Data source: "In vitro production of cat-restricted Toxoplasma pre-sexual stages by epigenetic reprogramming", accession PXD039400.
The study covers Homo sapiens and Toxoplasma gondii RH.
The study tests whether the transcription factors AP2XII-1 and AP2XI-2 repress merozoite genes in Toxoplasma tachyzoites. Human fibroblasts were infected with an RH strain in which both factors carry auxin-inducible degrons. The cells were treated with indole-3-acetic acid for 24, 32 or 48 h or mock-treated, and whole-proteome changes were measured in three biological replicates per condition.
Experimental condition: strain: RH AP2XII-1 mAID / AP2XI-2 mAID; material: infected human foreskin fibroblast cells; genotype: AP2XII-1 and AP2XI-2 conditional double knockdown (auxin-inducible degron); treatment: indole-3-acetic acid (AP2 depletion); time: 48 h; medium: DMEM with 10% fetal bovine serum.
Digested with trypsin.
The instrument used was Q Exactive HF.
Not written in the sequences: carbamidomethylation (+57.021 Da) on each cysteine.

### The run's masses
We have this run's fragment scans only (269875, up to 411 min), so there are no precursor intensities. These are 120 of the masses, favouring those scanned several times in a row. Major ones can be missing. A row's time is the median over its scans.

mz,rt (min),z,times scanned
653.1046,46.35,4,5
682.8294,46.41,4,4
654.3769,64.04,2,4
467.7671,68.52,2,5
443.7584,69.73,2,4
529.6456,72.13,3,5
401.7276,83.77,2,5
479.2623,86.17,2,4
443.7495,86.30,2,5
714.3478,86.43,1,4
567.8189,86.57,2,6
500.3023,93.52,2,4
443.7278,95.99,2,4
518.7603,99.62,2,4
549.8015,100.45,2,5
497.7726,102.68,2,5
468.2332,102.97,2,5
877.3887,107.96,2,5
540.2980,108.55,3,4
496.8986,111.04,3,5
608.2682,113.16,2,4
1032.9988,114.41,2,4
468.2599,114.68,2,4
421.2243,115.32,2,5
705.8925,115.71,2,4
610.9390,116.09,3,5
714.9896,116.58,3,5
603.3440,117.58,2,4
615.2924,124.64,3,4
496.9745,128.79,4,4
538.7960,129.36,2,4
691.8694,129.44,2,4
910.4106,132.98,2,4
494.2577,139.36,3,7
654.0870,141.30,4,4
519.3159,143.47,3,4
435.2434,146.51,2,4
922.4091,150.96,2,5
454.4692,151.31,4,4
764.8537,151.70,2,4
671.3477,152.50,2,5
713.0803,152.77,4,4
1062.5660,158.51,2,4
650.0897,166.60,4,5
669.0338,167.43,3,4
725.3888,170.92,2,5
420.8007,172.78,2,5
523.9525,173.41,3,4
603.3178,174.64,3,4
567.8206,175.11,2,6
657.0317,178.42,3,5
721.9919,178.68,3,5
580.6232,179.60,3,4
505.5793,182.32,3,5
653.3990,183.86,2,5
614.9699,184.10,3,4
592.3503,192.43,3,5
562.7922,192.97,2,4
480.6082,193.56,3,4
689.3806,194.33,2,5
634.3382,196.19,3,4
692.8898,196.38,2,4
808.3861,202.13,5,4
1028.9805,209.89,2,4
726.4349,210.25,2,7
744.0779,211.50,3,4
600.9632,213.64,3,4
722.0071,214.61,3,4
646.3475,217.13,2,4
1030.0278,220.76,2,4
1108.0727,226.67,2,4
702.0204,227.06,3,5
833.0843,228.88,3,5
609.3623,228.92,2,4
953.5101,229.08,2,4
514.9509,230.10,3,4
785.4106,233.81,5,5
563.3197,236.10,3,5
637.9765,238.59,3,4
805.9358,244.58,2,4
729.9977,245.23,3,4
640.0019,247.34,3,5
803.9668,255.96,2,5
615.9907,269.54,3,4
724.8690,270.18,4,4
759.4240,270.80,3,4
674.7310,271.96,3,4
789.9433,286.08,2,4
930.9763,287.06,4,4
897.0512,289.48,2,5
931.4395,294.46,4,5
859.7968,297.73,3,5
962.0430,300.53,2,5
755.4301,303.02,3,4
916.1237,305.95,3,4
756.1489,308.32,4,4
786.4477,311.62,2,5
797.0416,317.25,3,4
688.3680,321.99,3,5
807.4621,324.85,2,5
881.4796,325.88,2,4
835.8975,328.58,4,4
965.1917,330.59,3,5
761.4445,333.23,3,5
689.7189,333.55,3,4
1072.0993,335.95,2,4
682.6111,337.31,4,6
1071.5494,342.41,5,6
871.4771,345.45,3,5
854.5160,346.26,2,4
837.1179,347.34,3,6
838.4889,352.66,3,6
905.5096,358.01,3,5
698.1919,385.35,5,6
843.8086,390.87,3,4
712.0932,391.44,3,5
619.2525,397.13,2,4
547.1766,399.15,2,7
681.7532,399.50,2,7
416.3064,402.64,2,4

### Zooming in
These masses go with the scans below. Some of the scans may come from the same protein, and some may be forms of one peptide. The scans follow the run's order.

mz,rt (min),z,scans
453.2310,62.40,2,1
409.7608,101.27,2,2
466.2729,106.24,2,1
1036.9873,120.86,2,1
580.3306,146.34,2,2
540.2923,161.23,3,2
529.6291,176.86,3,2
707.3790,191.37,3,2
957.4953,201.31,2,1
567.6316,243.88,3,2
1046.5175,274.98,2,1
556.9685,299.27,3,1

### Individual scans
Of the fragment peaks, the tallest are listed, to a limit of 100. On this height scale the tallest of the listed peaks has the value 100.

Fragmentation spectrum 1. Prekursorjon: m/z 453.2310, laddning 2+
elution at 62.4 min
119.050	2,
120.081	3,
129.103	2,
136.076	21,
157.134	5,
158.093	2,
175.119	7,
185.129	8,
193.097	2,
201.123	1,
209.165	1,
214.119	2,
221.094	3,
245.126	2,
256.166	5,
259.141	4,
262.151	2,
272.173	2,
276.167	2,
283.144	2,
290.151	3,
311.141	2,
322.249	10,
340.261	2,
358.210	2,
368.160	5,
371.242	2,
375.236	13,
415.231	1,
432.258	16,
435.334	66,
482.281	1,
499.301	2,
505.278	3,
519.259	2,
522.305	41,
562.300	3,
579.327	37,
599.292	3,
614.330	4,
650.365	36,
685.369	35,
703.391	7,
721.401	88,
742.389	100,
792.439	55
Peptide call: YGYFVTR
Certainty: 99%
Protein: Glucosephosphate-mutase GPM2 (BN1205_009980, B9PVD0, Toxoplasma gondii)
Annotation: 120.081 -> Imm-F | 136.076 -> Imm-Y | 158.093 -> y1-NH3 | 175.119 -> y1 | 193.097 -> a2 | 221.094 -> b2 | 259.141 -> y2-NH3 | 276.167 -> y2 | 358.210 -> y3-NH3 | 368.160 -> int GYF | 375.236 -> y3 | 505.278 -> y4-NH3 | 522.305 -> y4 | 685.369 -> y5 | 742.389 -> y6

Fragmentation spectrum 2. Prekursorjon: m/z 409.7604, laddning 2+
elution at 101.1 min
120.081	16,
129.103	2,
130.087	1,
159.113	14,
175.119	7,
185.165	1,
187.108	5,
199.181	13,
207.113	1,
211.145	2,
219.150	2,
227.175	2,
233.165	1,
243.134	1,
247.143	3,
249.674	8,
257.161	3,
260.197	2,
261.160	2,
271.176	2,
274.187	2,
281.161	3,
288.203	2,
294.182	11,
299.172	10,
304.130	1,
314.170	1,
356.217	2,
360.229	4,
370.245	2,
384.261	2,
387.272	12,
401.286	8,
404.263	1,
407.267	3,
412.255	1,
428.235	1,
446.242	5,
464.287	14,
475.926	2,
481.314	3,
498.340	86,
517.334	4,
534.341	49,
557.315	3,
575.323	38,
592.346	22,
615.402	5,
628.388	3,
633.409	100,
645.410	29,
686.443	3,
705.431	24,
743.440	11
Peptide call: LIQGLFK
Certainty: 99%
Protein: Glucosephosphate-mutase GPM2 (BN1205_009980, B9PVD0, Toxoplasma gondii)
Annotation: 120.081 -> Imm-F | 129.103 -> y1-H2O | 130.087 -> y1-NH3 | 199.181 -> a2 | 227.175 -> b2 | 294.182 -> y2 | 299.172 -> int IQG | 384.261 -> a4 | 407.267 -> y3 | 412.255 -> b4 | 446.242 -> int QGLF | 464.287 -> y4 | 575.323 -> y5-NH3 | 592.346 -> y5 | 705.431 -> y6

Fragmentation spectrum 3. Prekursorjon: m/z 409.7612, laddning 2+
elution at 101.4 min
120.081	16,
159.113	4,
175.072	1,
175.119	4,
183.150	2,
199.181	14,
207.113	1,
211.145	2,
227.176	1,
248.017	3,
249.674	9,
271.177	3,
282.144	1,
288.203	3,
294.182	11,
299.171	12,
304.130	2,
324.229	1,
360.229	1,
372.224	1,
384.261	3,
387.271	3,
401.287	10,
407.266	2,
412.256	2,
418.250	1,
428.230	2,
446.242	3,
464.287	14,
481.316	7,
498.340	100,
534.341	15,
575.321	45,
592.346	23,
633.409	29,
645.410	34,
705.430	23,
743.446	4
The same precursor as scan 2 and at about the same time. Recurring here: scan 2's b2, b4, y2, y3, y4, y5 and y6.
Peptide call: LIQGLFK
Certainty: 99%
Protein: Glucosephosphate-mutase GPM2 (BN1205_009980, B9PVD0, Toxoplasma gondii)
Annotation: 120.081 -> Imm-F | 199.181 -> a2 | 227.176 -> b2 | 294.182 -> y2 | 299.171 -> int IQG | 384.261 -> a4 | 407.266 -> y3 | 412.256 -> b4 | 446.242 -> int QGLF | 464.287 -> y4 | 575.321 -> y5-NH3 | 592.346 -> y5 | 705.430 -> y6

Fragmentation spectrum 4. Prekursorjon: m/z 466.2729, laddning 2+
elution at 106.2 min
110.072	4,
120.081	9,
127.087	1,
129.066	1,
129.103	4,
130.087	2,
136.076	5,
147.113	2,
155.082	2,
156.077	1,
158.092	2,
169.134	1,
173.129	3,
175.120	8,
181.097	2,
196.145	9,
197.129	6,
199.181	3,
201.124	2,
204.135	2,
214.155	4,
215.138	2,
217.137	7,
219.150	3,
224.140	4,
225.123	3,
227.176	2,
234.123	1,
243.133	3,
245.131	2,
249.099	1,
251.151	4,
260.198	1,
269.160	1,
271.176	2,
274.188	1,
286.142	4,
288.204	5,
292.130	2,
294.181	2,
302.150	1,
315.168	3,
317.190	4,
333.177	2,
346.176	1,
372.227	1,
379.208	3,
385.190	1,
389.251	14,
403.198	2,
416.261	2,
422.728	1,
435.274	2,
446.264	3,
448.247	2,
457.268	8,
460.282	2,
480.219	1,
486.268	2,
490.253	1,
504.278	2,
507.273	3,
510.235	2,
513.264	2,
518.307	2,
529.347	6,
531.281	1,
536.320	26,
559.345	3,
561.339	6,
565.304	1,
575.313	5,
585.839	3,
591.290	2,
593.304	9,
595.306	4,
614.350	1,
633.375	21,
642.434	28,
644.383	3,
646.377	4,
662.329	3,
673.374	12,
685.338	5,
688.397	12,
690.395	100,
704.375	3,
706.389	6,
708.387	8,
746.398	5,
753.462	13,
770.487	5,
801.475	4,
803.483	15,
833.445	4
Peptide call: QLGPFTIR
Certainty: 99%
Protein: Glucosephosphate-mutase GPM2 (BN1205_009980, B9PVD0, Toxoplasma gondii)
Annotation: 120.081 -> Imm-F | 127.087 -> int GP-CO | 155.082 -> int GP | 158.092 -> y1-NH3 | 175.120 -> y1 | 197.129 -> int TI-H2O | 214.155 -> a2 | 215.138 -> int TI | 224.140 -> b2-H2O | 225.123 -> b2-NH3 | 245.131 -> int PF | 271.176 -> a3 | 288.204 -> y2 | 302.150 -> int GPF | 317.190 -> y5²⁺ | 346.176 -> int PFT | 372.227 -> y3-NH3 | 389.251 -> y3 | 403.198 -> int GPFT | 457.268 -> parent-H2O²⁺ | 518.307 -> y4-H2O | 536.320 -> y4 | 633.375 -> y5 | 673.374 -> y6-NH3 | 690.395 -> y6 | 803.483 -> y7

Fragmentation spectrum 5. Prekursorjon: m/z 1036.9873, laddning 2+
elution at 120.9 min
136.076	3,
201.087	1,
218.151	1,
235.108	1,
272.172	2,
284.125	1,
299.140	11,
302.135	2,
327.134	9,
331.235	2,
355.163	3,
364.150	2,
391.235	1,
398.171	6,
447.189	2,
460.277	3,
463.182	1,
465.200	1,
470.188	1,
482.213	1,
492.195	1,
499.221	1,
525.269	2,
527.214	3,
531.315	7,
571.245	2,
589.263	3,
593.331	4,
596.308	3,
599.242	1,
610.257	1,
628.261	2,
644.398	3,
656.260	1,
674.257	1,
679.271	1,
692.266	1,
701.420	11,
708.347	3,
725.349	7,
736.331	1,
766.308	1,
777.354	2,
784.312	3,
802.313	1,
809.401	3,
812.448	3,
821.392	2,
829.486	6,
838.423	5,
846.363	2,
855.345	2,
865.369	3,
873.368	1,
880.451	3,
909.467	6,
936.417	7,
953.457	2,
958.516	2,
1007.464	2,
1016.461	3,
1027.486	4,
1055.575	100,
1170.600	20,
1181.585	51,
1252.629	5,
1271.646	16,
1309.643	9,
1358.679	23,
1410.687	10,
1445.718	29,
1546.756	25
Peptide call: YYAETSSTDPEQGLAELAK
Certainty: 99%
Protein: Glucosephosphate-mutase GPM2 (BN1205_009980, B9PVD0, Toxoplasma gondii)
Annotation: 136.076 -> Imm-Y | 201.087 -> int AE | 218.151 -> y2 | 235.108 -> int YA | 284.125 -> int AET-H2O | 299.140 -> a2 | 302.135 -> int AET | 327.134 -> b2 | 331.235 -> y3 | 355.163 -> int PEQ | 364.150 -> int YAE | 398.171 -> b3 | 460.277 -> y4 | 465.200 -> int YAET | 470.188 -> int DPEQ | 499.221 -> a4 | 525.269 -> int PEQGL | 527.214 -> b4 | 531.315 -> y5 | 596.308 -> int PEQGLA | 610.257 -> b5-H2O | 628.261 -> b5 | 644.398 -> y6 | 701.420 -> y7 | 784.312 -> b7-H2O | 812.448 -> y8-NH3 | 829.486 -> y8 | 958.516 -> y9 | 1055.575 -> y10 | 1170.600 -> y11 | 1271.646 -> y12 | 1358.679 -> y13 | 1445.718 -> y14 | 1546.756 -> y15
Probably co-isolated: STGGEETTGAPGFATDFEAVK (2+), giving 593.331 -> y5 | 809.401 -> y7 | 1181.585 -> y11 | 1252.629 -> y12 | 1309.643 -> y13 | 1410.687 -> y14

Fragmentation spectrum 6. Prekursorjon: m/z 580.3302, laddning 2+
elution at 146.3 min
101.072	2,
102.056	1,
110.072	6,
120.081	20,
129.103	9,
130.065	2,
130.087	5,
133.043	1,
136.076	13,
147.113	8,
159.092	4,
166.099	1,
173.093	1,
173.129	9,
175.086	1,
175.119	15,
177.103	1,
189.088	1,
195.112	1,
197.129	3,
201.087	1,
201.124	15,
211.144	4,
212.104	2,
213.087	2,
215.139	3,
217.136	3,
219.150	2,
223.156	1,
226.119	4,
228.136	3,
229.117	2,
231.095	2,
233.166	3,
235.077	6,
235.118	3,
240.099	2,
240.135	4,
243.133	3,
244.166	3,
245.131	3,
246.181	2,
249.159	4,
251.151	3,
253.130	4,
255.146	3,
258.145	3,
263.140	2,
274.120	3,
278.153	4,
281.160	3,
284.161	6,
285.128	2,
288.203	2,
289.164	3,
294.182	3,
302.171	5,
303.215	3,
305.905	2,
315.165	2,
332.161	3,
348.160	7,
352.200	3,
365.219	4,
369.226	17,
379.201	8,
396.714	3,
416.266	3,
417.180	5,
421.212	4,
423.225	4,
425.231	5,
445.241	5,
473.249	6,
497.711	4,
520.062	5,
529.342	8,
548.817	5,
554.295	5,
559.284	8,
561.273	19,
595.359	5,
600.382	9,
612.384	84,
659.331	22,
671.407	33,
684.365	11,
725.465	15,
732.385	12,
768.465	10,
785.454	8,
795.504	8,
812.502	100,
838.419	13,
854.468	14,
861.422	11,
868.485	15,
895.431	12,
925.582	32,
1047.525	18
Peptide call: M[+15.9949]SLSLPLINR
Certainty: 99%
Protein: GDH/6PGL endoplasmic bifunctional protein (H6PD, O95479, Homo sapiens)
Annotation: 175.119 -> y1 | 235.077 -> b2 | 284.161 -> b3-CH4SO | 289.164 -> y2 | 348.160 -> b3 | 417.180 -> b4-H2O | 595.359 -> y5-NH3 | 612.384 -> y5 | 725.465 -> y6 | 812.502 -> y7 | 925.582 -> y8

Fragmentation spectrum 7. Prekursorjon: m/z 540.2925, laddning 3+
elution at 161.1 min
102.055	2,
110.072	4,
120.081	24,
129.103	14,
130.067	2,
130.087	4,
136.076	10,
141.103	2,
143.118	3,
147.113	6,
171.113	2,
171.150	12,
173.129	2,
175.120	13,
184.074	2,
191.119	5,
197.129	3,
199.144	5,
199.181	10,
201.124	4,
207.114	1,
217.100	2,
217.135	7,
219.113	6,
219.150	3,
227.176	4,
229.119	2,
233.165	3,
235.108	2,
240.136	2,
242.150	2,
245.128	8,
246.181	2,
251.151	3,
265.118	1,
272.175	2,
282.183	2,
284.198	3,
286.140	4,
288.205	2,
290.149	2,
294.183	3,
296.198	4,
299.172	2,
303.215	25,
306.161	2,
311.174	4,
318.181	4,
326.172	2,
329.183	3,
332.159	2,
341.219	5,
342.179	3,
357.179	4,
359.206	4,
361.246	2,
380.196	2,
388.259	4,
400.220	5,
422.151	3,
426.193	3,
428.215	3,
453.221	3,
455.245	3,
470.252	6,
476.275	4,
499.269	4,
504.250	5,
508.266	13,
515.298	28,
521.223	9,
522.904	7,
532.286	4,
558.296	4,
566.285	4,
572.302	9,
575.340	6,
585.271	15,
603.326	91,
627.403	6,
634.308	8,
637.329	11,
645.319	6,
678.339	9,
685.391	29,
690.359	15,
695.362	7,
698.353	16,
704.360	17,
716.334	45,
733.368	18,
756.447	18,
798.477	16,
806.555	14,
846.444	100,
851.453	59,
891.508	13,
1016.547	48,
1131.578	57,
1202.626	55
Peptide call: VVFAADGILW[+31.9898]PDKR
Certainty: 90%
Protein: Procollagen-lysine,2-oxoglutarate 5-dioxygenase 2 (PLOD2, O00469, Homo sapiens)
Annotation: 120.081 -> Imm-F | 143.118 -> int GI-CO | 171.113 -> int GI | 171.150 -> a2 | 175.120 -> y1 | 191.119 -> int FA-CO | 199.144 -> b2 | 199.181 -> int IL-CO | 219.113 -> int FA | 227.176 -> int IL | 284.198 -> int GIL | 286.140 -> int DGI | 290.149 -> int FAA | 303.215 -> y2 | 318.181 -> int VFA | 332.159 -> int LW[+31.9898] | 357.179 -> int ADGI | 515.298 -> y4 | 566.285 -> y9²⁺ | 603.326 -> b6 | 637.329 -> y11²⁺ | 716.334 -> y5-NH3 | 733.368 -> y5 | 846.444 -> y6 | 1016.547 -> y8 | 1131.578 -> y9 | 1202.626 -> y10

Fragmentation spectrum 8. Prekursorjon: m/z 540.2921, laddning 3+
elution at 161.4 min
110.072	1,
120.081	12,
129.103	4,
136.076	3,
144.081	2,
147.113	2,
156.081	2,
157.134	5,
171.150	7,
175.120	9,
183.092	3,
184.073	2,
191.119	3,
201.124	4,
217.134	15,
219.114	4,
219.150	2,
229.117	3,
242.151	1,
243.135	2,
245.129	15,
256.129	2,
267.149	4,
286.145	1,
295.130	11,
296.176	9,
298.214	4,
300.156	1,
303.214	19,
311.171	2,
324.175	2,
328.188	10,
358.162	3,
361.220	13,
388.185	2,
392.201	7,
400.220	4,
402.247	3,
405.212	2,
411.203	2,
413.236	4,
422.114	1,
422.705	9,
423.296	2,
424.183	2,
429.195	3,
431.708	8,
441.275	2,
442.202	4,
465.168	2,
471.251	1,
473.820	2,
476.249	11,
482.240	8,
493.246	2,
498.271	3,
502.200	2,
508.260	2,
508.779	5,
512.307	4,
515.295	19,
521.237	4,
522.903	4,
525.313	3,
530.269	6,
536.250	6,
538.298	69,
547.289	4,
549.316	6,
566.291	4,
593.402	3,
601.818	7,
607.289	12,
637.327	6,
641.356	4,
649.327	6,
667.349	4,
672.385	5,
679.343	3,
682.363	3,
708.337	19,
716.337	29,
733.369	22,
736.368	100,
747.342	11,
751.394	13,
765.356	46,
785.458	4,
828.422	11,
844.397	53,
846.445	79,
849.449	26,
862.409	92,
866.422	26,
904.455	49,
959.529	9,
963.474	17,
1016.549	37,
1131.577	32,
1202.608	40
The same precursor as scan 7 and at about the same time. The peaks in common include scan 7's y4, y5, y6, y8, y9, y9²⁺, y10 and y11²⁺.
Peptide call: VVFAADGILW[+31.9898]PDKR
Certainty: 90%
Protein: Procollagen-lysine,2-oxoglutarate 5-dioxygenase 2 (PLOD2, O00469, Homo sapiens)
Annotation: 120.081 -> Imm-F | 171.150 -> a2 | 175.120 -> y1 | 303.214 -> y2 | 498.271 -> y4-NH3 | 508.779 -> y8²⁺ | 515.295 -> y4 | 566.291 -> y9²⁺ | 601.818 -> y10²⁺ | 637.327 -> y11²⁺ | 716.337 -> y5-NH3 | 733.369 -> y5 | 751.394 -> y13-H2O²⁺ | 828.422 -> y6-H2O | 846.445 -> y6 | 959.529 -> y7 | 1016.549 -> y8 | 1131.577 -> y9 | 1202.608 -> y10

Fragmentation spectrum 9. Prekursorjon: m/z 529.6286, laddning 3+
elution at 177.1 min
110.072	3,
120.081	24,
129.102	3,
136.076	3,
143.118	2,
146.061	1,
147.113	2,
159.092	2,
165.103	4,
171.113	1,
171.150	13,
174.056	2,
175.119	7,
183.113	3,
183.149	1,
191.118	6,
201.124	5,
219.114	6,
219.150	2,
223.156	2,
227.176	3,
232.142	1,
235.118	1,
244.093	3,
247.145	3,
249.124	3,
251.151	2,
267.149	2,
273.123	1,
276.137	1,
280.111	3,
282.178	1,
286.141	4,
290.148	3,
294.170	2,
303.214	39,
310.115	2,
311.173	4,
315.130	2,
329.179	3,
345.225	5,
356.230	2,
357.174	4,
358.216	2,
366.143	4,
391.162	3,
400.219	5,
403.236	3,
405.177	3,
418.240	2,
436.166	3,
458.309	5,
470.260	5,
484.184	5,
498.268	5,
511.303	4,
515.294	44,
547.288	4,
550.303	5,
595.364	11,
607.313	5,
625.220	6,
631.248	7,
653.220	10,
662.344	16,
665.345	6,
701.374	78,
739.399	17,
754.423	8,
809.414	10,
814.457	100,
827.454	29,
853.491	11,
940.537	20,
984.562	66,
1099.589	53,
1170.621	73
Relative to scan 8, the neutral mass is about 31.99 Da lighter. The peaks in common include that scan's y1, y2 and y4. Shifted by that mass, divided by the ion's charge: that scan's y5 to 701.374, y6 to 814.457, y8 to 984.562, y9 to 1099.589, y9²⁺ to 550.303.
Peptide call: VVFAADGILWPDKR
Certainty: 99%
Protein: Procollagen-lysine,2-oxoglutarate 5-dioxygenase 2 (PLOD2, O00469, Homo sapiens)
Annotation: 120.081 -> Imm-F | 143.118 -> int GI-CO | 159.092 -> Imm-W | 171.113 -> int GI | 171.150 -> a2 | 175.119 -> y1 | 191.118 -> int FA-CO | 219.114 -> int FA | 219.150 -> int VF-CO | 227.176 -> int IL | 244.093 -> int ADG | 247.145 -> int VF | 286.141 -> int DGI | 290.148 -> int FAA | 303.214 -> y2 | 315.130 -> int AADG | 405.177 -> int FAAD | 418.240 -> y3 | 498.268 -> y4-NH3 | 515.294 -> y4 | 550.303 -> y9²⁺ | 701.374 -> y5 | 814.457 -> y6 | 984.562 -> y8 | 1099.589 -> y9 | 1170.621 -> y10

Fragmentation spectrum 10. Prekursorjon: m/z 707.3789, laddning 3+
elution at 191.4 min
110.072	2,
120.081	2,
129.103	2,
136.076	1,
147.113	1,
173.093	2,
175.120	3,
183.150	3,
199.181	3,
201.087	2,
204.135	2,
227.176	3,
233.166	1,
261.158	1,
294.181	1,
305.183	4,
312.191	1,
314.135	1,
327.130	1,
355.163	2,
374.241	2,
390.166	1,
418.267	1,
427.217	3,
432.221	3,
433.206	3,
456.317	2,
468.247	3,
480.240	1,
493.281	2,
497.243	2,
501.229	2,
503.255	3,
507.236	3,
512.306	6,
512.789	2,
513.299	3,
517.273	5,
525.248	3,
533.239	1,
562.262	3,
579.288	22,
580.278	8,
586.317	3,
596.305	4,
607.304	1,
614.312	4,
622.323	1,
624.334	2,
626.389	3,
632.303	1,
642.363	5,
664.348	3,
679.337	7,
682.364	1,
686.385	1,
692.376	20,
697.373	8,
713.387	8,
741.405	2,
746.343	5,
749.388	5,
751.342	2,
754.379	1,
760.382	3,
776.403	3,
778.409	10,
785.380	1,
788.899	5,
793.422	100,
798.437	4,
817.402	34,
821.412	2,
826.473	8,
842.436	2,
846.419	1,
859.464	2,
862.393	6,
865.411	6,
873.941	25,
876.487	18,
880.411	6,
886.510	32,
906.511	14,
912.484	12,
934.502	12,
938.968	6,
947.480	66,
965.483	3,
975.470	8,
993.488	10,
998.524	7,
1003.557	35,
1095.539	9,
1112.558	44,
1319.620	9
Peptide call: LLFLGTRPLAYENDLNDR
Certainty: 99%
Protein: Transmembrane protein (BN1205_037570, B6KSS5, Toxoplasma gondii)
Annotation: 120.081 -> Imm-F | 136.076 -> Imm-Y | 175.120 -> y1 | 199.181 -> a2 | 227.176 -> b2 | 374.241 -> b3 | 517.273 -> y4 | 632.303 -> y5 | 746.343 -> y6 | 788.899 -> y13²⁺ | 793.422 -> b14-H2O²⁺ | 817.402 -> y14²⁺ | 873.941 -> y15²⁺ | 938.968 -> y16-NH3²⁺ | 947.480 -> y16²⁺ | 1319.620 -> y11
Probably co-isolated: GM[+15.9949]SLNLEPDNVGVVVFGNDK (3+), giving 147.113 -> y1 | 433.206 -> y4 | 580.278 -> y5 | 679.337 -> y6 | 778.409 -> y7 | 934.502 -> y9

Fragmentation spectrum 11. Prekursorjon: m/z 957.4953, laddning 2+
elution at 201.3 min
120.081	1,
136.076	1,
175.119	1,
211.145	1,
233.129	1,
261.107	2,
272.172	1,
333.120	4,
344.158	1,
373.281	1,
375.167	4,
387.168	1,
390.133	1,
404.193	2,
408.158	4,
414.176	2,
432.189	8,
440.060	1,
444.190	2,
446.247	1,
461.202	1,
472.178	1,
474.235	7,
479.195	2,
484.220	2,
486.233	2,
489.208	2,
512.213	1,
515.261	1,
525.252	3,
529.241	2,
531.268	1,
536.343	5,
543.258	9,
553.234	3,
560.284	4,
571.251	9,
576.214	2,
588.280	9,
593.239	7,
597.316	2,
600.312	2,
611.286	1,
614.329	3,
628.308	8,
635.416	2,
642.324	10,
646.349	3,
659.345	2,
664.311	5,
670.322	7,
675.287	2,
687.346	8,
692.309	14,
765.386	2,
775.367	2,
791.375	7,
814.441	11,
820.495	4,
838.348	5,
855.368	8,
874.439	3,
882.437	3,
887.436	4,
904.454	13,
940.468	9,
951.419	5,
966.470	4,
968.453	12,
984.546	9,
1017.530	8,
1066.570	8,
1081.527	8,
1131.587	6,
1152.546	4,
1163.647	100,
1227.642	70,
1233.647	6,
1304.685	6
Peptide call: VGVW[+31.9898]NVPYM[+15.9949]ANVYLIK
Certainty: 35%
Protein: Procollagen-lysine,2-oxoglutarate 5-dioxygenase 2 (PLOD2, O00469, Homo sapiens), if the peptide is right
Annotation: 136.076 -> Imm-Y | 333.120 -> int M[+15.9949]AN | 373.281 -> y3 | 375.167 -> int GVW[+31.9898] | 408.158 -> int PYM[+15.9949] | 432.189 -> int VW[+31.9898]N | 474.235 -> b4 | 479.195 -> int PYM[+15.9949]A | 489.208 -> int GVW[+31.9898]N | 529.241 -> int W[+31.9898]NVP | 536.343 -> y4 | 560.284 -> a5 | 571.251 -> b5-NH3 | 588.280 -> b5 | 593.239 -> int PYM[+15.9949]AN | 614.329 -> y10²⁺ | 635.416 -> y5 | 670.322 -> b6-NH3 | 687.346 -> b6 | 692.309 -> int PYM[+15.9949]ANV | 820.495 -> y7 | 1163.647 -> y10-CH4SO | 1227.642 -> y10

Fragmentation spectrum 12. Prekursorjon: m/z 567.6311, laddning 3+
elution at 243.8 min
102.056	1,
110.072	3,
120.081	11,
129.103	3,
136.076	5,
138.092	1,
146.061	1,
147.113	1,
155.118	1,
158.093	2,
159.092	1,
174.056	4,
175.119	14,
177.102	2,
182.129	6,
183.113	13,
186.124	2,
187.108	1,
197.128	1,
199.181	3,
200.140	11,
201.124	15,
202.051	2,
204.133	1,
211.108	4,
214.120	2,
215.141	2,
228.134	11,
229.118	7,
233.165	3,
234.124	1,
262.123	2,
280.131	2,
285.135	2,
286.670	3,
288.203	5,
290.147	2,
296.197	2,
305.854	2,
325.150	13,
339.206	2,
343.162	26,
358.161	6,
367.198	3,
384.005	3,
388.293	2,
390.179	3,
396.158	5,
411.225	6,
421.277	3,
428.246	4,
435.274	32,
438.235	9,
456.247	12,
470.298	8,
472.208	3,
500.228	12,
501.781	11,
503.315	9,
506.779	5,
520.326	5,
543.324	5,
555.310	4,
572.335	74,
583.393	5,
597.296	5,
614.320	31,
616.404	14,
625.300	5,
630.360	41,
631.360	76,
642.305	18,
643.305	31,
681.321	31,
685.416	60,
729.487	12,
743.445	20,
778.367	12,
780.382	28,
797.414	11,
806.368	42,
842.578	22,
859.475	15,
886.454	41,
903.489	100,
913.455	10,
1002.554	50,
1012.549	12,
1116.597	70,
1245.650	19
Peptide call: QVDLENVW[+31.9898]LHFIR
Certainty: 90%
Protein: Procollagen-lysine,2-oxoglutarate 5-dioxygenase 2 (PLOD2, O00469, Homo sapiens)
Annotation: 102.056 -> Imm-E | 110.072 -> Imm-H | 120.081 -> Imm-F | 158.093 -> y1-NH3 | 159.092 -> Imm-W | 175.119 -> y1 | 186.124 -> int NV-CO | 200.140 -> a2 | 201.124 -> int DL-CO | 211.108 -> b2-NH3 | 214.120 -> int NV | 228.134 -> b2 | 229.118 -> int DL | 285.135 -> int HF | 286.670 -> y4²⁺ | 288.203 -> y2 | 325.150 -> b3-H2O | 343.162 -> b3 | 358.161 -> int DLE | 435.274 -> y3 | 438.235 -> b4-H2O | 456.247 -> b4 | 472.208 -> int DLEN | 501.781 -> y7²⁺ | 555.310 -> y4-NH3 | 572.335 -> y4 | 614.320 -> y9-H2O²⁺ | 625.300 -> b10-NH3²⁺ | 681.321 -> b6-H2O | 685.416 -> y5 | 886.454 -> y6-NH3 | 903.489 -> y6 | 1002.554 -> y7 | 1116.597 -> y8 | 1245.650 -> y9

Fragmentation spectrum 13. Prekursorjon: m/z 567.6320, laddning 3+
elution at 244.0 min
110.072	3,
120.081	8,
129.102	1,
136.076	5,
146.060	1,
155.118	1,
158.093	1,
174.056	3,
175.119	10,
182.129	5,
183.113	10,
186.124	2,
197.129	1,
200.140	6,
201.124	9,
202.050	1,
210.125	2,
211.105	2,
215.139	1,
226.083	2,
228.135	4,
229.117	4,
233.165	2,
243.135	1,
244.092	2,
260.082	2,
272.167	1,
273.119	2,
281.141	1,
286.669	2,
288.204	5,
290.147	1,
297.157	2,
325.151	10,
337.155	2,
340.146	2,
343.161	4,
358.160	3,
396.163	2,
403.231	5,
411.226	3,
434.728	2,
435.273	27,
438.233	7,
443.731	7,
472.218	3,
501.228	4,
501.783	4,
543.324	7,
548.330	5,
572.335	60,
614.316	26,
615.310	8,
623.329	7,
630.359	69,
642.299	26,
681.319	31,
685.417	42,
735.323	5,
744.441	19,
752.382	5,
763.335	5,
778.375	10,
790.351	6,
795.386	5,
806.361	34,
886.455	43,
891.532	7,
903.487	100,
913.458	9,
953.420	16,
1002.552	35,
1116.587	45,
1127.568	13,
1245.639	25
The same precursor as scan 12 and at about the same time. The peaks in common include that scan's y4, y4²⁺, y5, y6, y7, y7²⁺, y8 and y9.
Peptide call: QVDLENVW[+31.9898]LHFIR
Certainty: 90%
Protein: Procollagen-lysine,2-oxoglutarate 5-dioxygenase 2 (PLOD2, O00469, Homo sapiens)
Annotation: 110.072 -> Imm-H | 120.081 -> Imm-F | 158.093 -> y1-NH3 | 175.119 -> y1 | 200.140 -> a2 | 201.124 -> int DL-CO | 210.125 -> b2-H2O | 211.105 -> b2-NH3 | 215.139 -> int LE-CO | 226.083 -> int EN-H2O | 228.135 -> b2 | 229.117 -> int DL | 243.135 -> int LE | 244.092 -> int EN | 286.669 -> y4²⁺ | 288.204 -> y2 | 325.151 -> b3-H2O | 343.161 -> b3 | 358.160 -> int DLE | 435.273 -> y3 | 438.233 -> b4-H2O | 443.731 -> y6-NH3²⁺ | 501.783 -> y7²⁺ | 572.335 -> y4 | 614.316 -> y9-H2O²⁺ | 623.329 -> y9²⁺ | 681.319 -> b6-H2O | 685.417 -> y5 | 886.455 -> y6-NH3 | 903.487 -> y6 | 1002.552 -> y7 | 1116.587 -> y8 | 1245.639 -> y9

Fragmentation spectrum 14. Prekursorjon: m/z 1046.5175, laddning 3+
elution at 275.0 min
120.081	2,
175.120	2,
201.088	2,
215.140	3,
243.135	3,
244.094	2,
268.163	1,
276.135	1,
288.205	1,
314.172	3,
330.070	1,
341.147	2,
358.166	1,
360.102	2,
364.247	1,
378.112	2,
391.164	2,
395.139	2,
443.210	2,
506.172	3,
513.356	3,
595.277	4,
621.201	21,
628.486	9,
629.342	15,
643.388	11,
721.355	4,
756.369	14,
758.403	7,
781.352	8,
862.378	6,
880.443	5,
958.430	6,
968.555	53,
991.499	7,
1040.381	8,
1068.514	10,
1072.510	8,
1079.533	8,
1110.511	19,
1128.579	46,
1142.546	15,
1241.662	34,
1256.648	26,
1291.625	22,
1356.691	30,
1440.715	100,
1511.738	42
Peptide call: ELAELDALFNEMHIAPSPGSEKEPQAASR
Certainty: 90%
Protein: Uncharacterized protein (BN1205_083150, V5BEA7, Toxoplasma gondii)
Annotation: 120.081 -> Imm-F | 175.120 -> y1 | 201.088 -> int AE | 215.140 -> a2 | 243.135 -> b2 | 244.094 -> int NE | 314.172 -> b3 | 391.164 -> int FNE | 443.210 -> b4 | 629.342 -> y6 | 756.369 -> y15²⁺ | 1068.514 -> y20²⁺ | 1142.546 -> y11-NH3 | 1291.625 -> y24²⁺ | 1440.715 -> y14 | 1511.738 -> y15

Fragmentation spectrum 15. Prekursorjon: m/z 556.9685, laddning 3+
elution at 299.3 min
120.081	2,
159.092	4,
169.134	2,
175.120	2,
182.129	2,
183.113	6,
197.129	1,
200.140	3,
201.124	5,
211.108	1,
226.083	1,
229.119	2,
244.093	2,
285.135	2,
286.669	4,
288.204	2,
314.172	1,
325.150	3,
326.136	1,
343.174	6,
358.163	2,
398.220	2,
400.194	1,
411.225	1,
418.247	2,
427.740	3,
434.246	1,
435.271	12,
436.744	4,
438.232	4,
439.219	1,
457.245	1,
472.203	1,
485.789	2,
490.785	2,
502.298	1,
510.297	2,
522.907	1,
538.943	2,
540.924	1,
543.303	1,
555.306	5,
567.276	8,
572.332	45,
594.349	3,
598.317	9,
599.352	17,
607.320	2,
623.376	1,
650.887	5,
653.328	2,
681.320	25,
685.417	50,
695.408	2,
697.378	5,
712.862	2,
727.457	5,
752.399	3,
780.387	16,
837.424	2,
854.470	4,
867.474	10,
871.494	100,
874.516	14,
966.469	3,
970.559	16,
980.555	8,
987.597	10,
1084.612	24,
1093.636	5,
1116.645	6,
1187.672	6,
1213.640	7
Compared with scan 12, the neutral mass is about 31.99 Da lighter. Recurring here: that scan's y1, y2, y3, y4, y4²⁺ and y5. Moved by the same mass, divided by the ion's charge: that scan's y6 to 871.494, y7 to 970.559, y7²⁺ to 485.789, y8 to 1084.612, y9 to 1213.640.
Peptide call: QVDLENVWLHFIR
Certainty: 99%
Protein: Procollagen-lysine,2-oxoglutarate 5-dioxygenase 2 (PLOD2, O00469, Homo sapiens)
Annotation: 120.081 -> Imm-F | 159.092 -> Imm-W | 175.120 -> y1 | 200.140 -> a2 | 201.124 -> int DL-CO | 211.108 -> b2-NH3 | 226.083 -> int EN-H2O | 229.119 -> int DL | 244.093 -> int EN | 285.135 -> int HF | 286.669 -> y4²⁺ | 288.204 -> y2 | 325.150 -> b3-H2O | 326.136 -> b3-NH3 | 358.163 -> int DLE | 398.220 -> int LHF | 418.247 -> y3-NH3 | 427.740 -> y6-NH3²⁺ | 435.271 -> y3 | 438.232 -> b4-H2O | 439.219 -> b4-NH3 | 472.203 -> int DLEN | 485.789 -> y7²⁺ | 555.306 -> y4-NH3 | 567.276 -> b5-H2O | 572.332 -> y4 | 598.317 -> y9-H2O²⁺ | 607.320 -> y9²⁺ | 681.320 -> b6-H2O | 685.417 -> y5 | 712.862 -> y11-NH3²⁺ | 780.387 -> b7-H2O | 854.470 -> y6-NH3 | 871.494 -> y6 | 966.469 -> b8-H2O | 970.559 -> y7 | 1084.612 -> y8 | 1213.640 -> y9
Probably co-isolated: VAPVLAEIFKPLVDR (3+), giving 502.298 -> y4 | 599.352 -> y5 | 874.516 -> y7 | 987.597 -> y8 | 1116.645 -> y9

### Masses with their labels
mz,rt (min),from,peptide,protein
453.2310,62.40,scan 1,YGYFVTR,Glucosephosphate-mutase GPM2 (B9PVD0)
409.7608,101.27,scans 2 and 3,LIQGLFK,Glucosephosphate-mutase GPM2 (B9PVD0)
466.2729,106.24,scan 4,QLGPFTIR,Glucosephosphate-mutase GPM2 (B9PVD0)
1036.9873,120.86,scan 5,YYAETSSTDPEQGLAELAK,Glucosephosphate-mutase GPM2 (B9PVD0)
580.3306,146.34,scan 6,M[+15.9949]SLSLPLINR,H6PD
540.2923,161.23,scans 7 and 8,VVFAADGILW[+31.9898]PDKR,PLOD2
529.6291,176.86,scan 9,VVFAADGILWPDKR,PLOD2
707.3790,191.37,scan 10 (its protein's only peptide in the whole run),LLFLGTRPLAYENDLNDR,Transmembrane protein (B6KSS5) (rests on one peptide)
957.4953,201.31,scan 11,VGVW[+31.9898]NVPYM[+15.9949]ANVYLIK (only a guess),"PLOD2, if the peptide is right"
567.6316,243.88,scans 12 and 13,QVDLENVW[+31.9898]LHFIR,PLOD2
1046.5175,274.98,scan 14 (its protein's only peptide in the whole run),ELAELDALFNEMHIAPSPGSEKEPQAASR,Uncharacterized protein (V5BEA7) (rests on one peptide)
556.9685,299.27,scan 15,QVDLENVWLHFIR,PLOD2

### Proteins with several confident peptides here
- Scans 1, 2, 3, 4 and 5: 4 peptides of Glucosephosphate-mutase GPM2 (BN1205_009980, B9PVD0, Toxoplasma gondii). These scans cover residues 469-475, 486-492, 503-510 and 557-575 of its 597 residues.
- Scans 7, 8, 9, 12, 13 and 15: 2 peptides of Procollagen-lysine,2-oxoglutarate 5-dioxygenase 2 (PLOD2, O00469, Homo sapiens). These scans cover residues 136-149 and 615-627 of its 737 residues. Scan 11 may belong here too.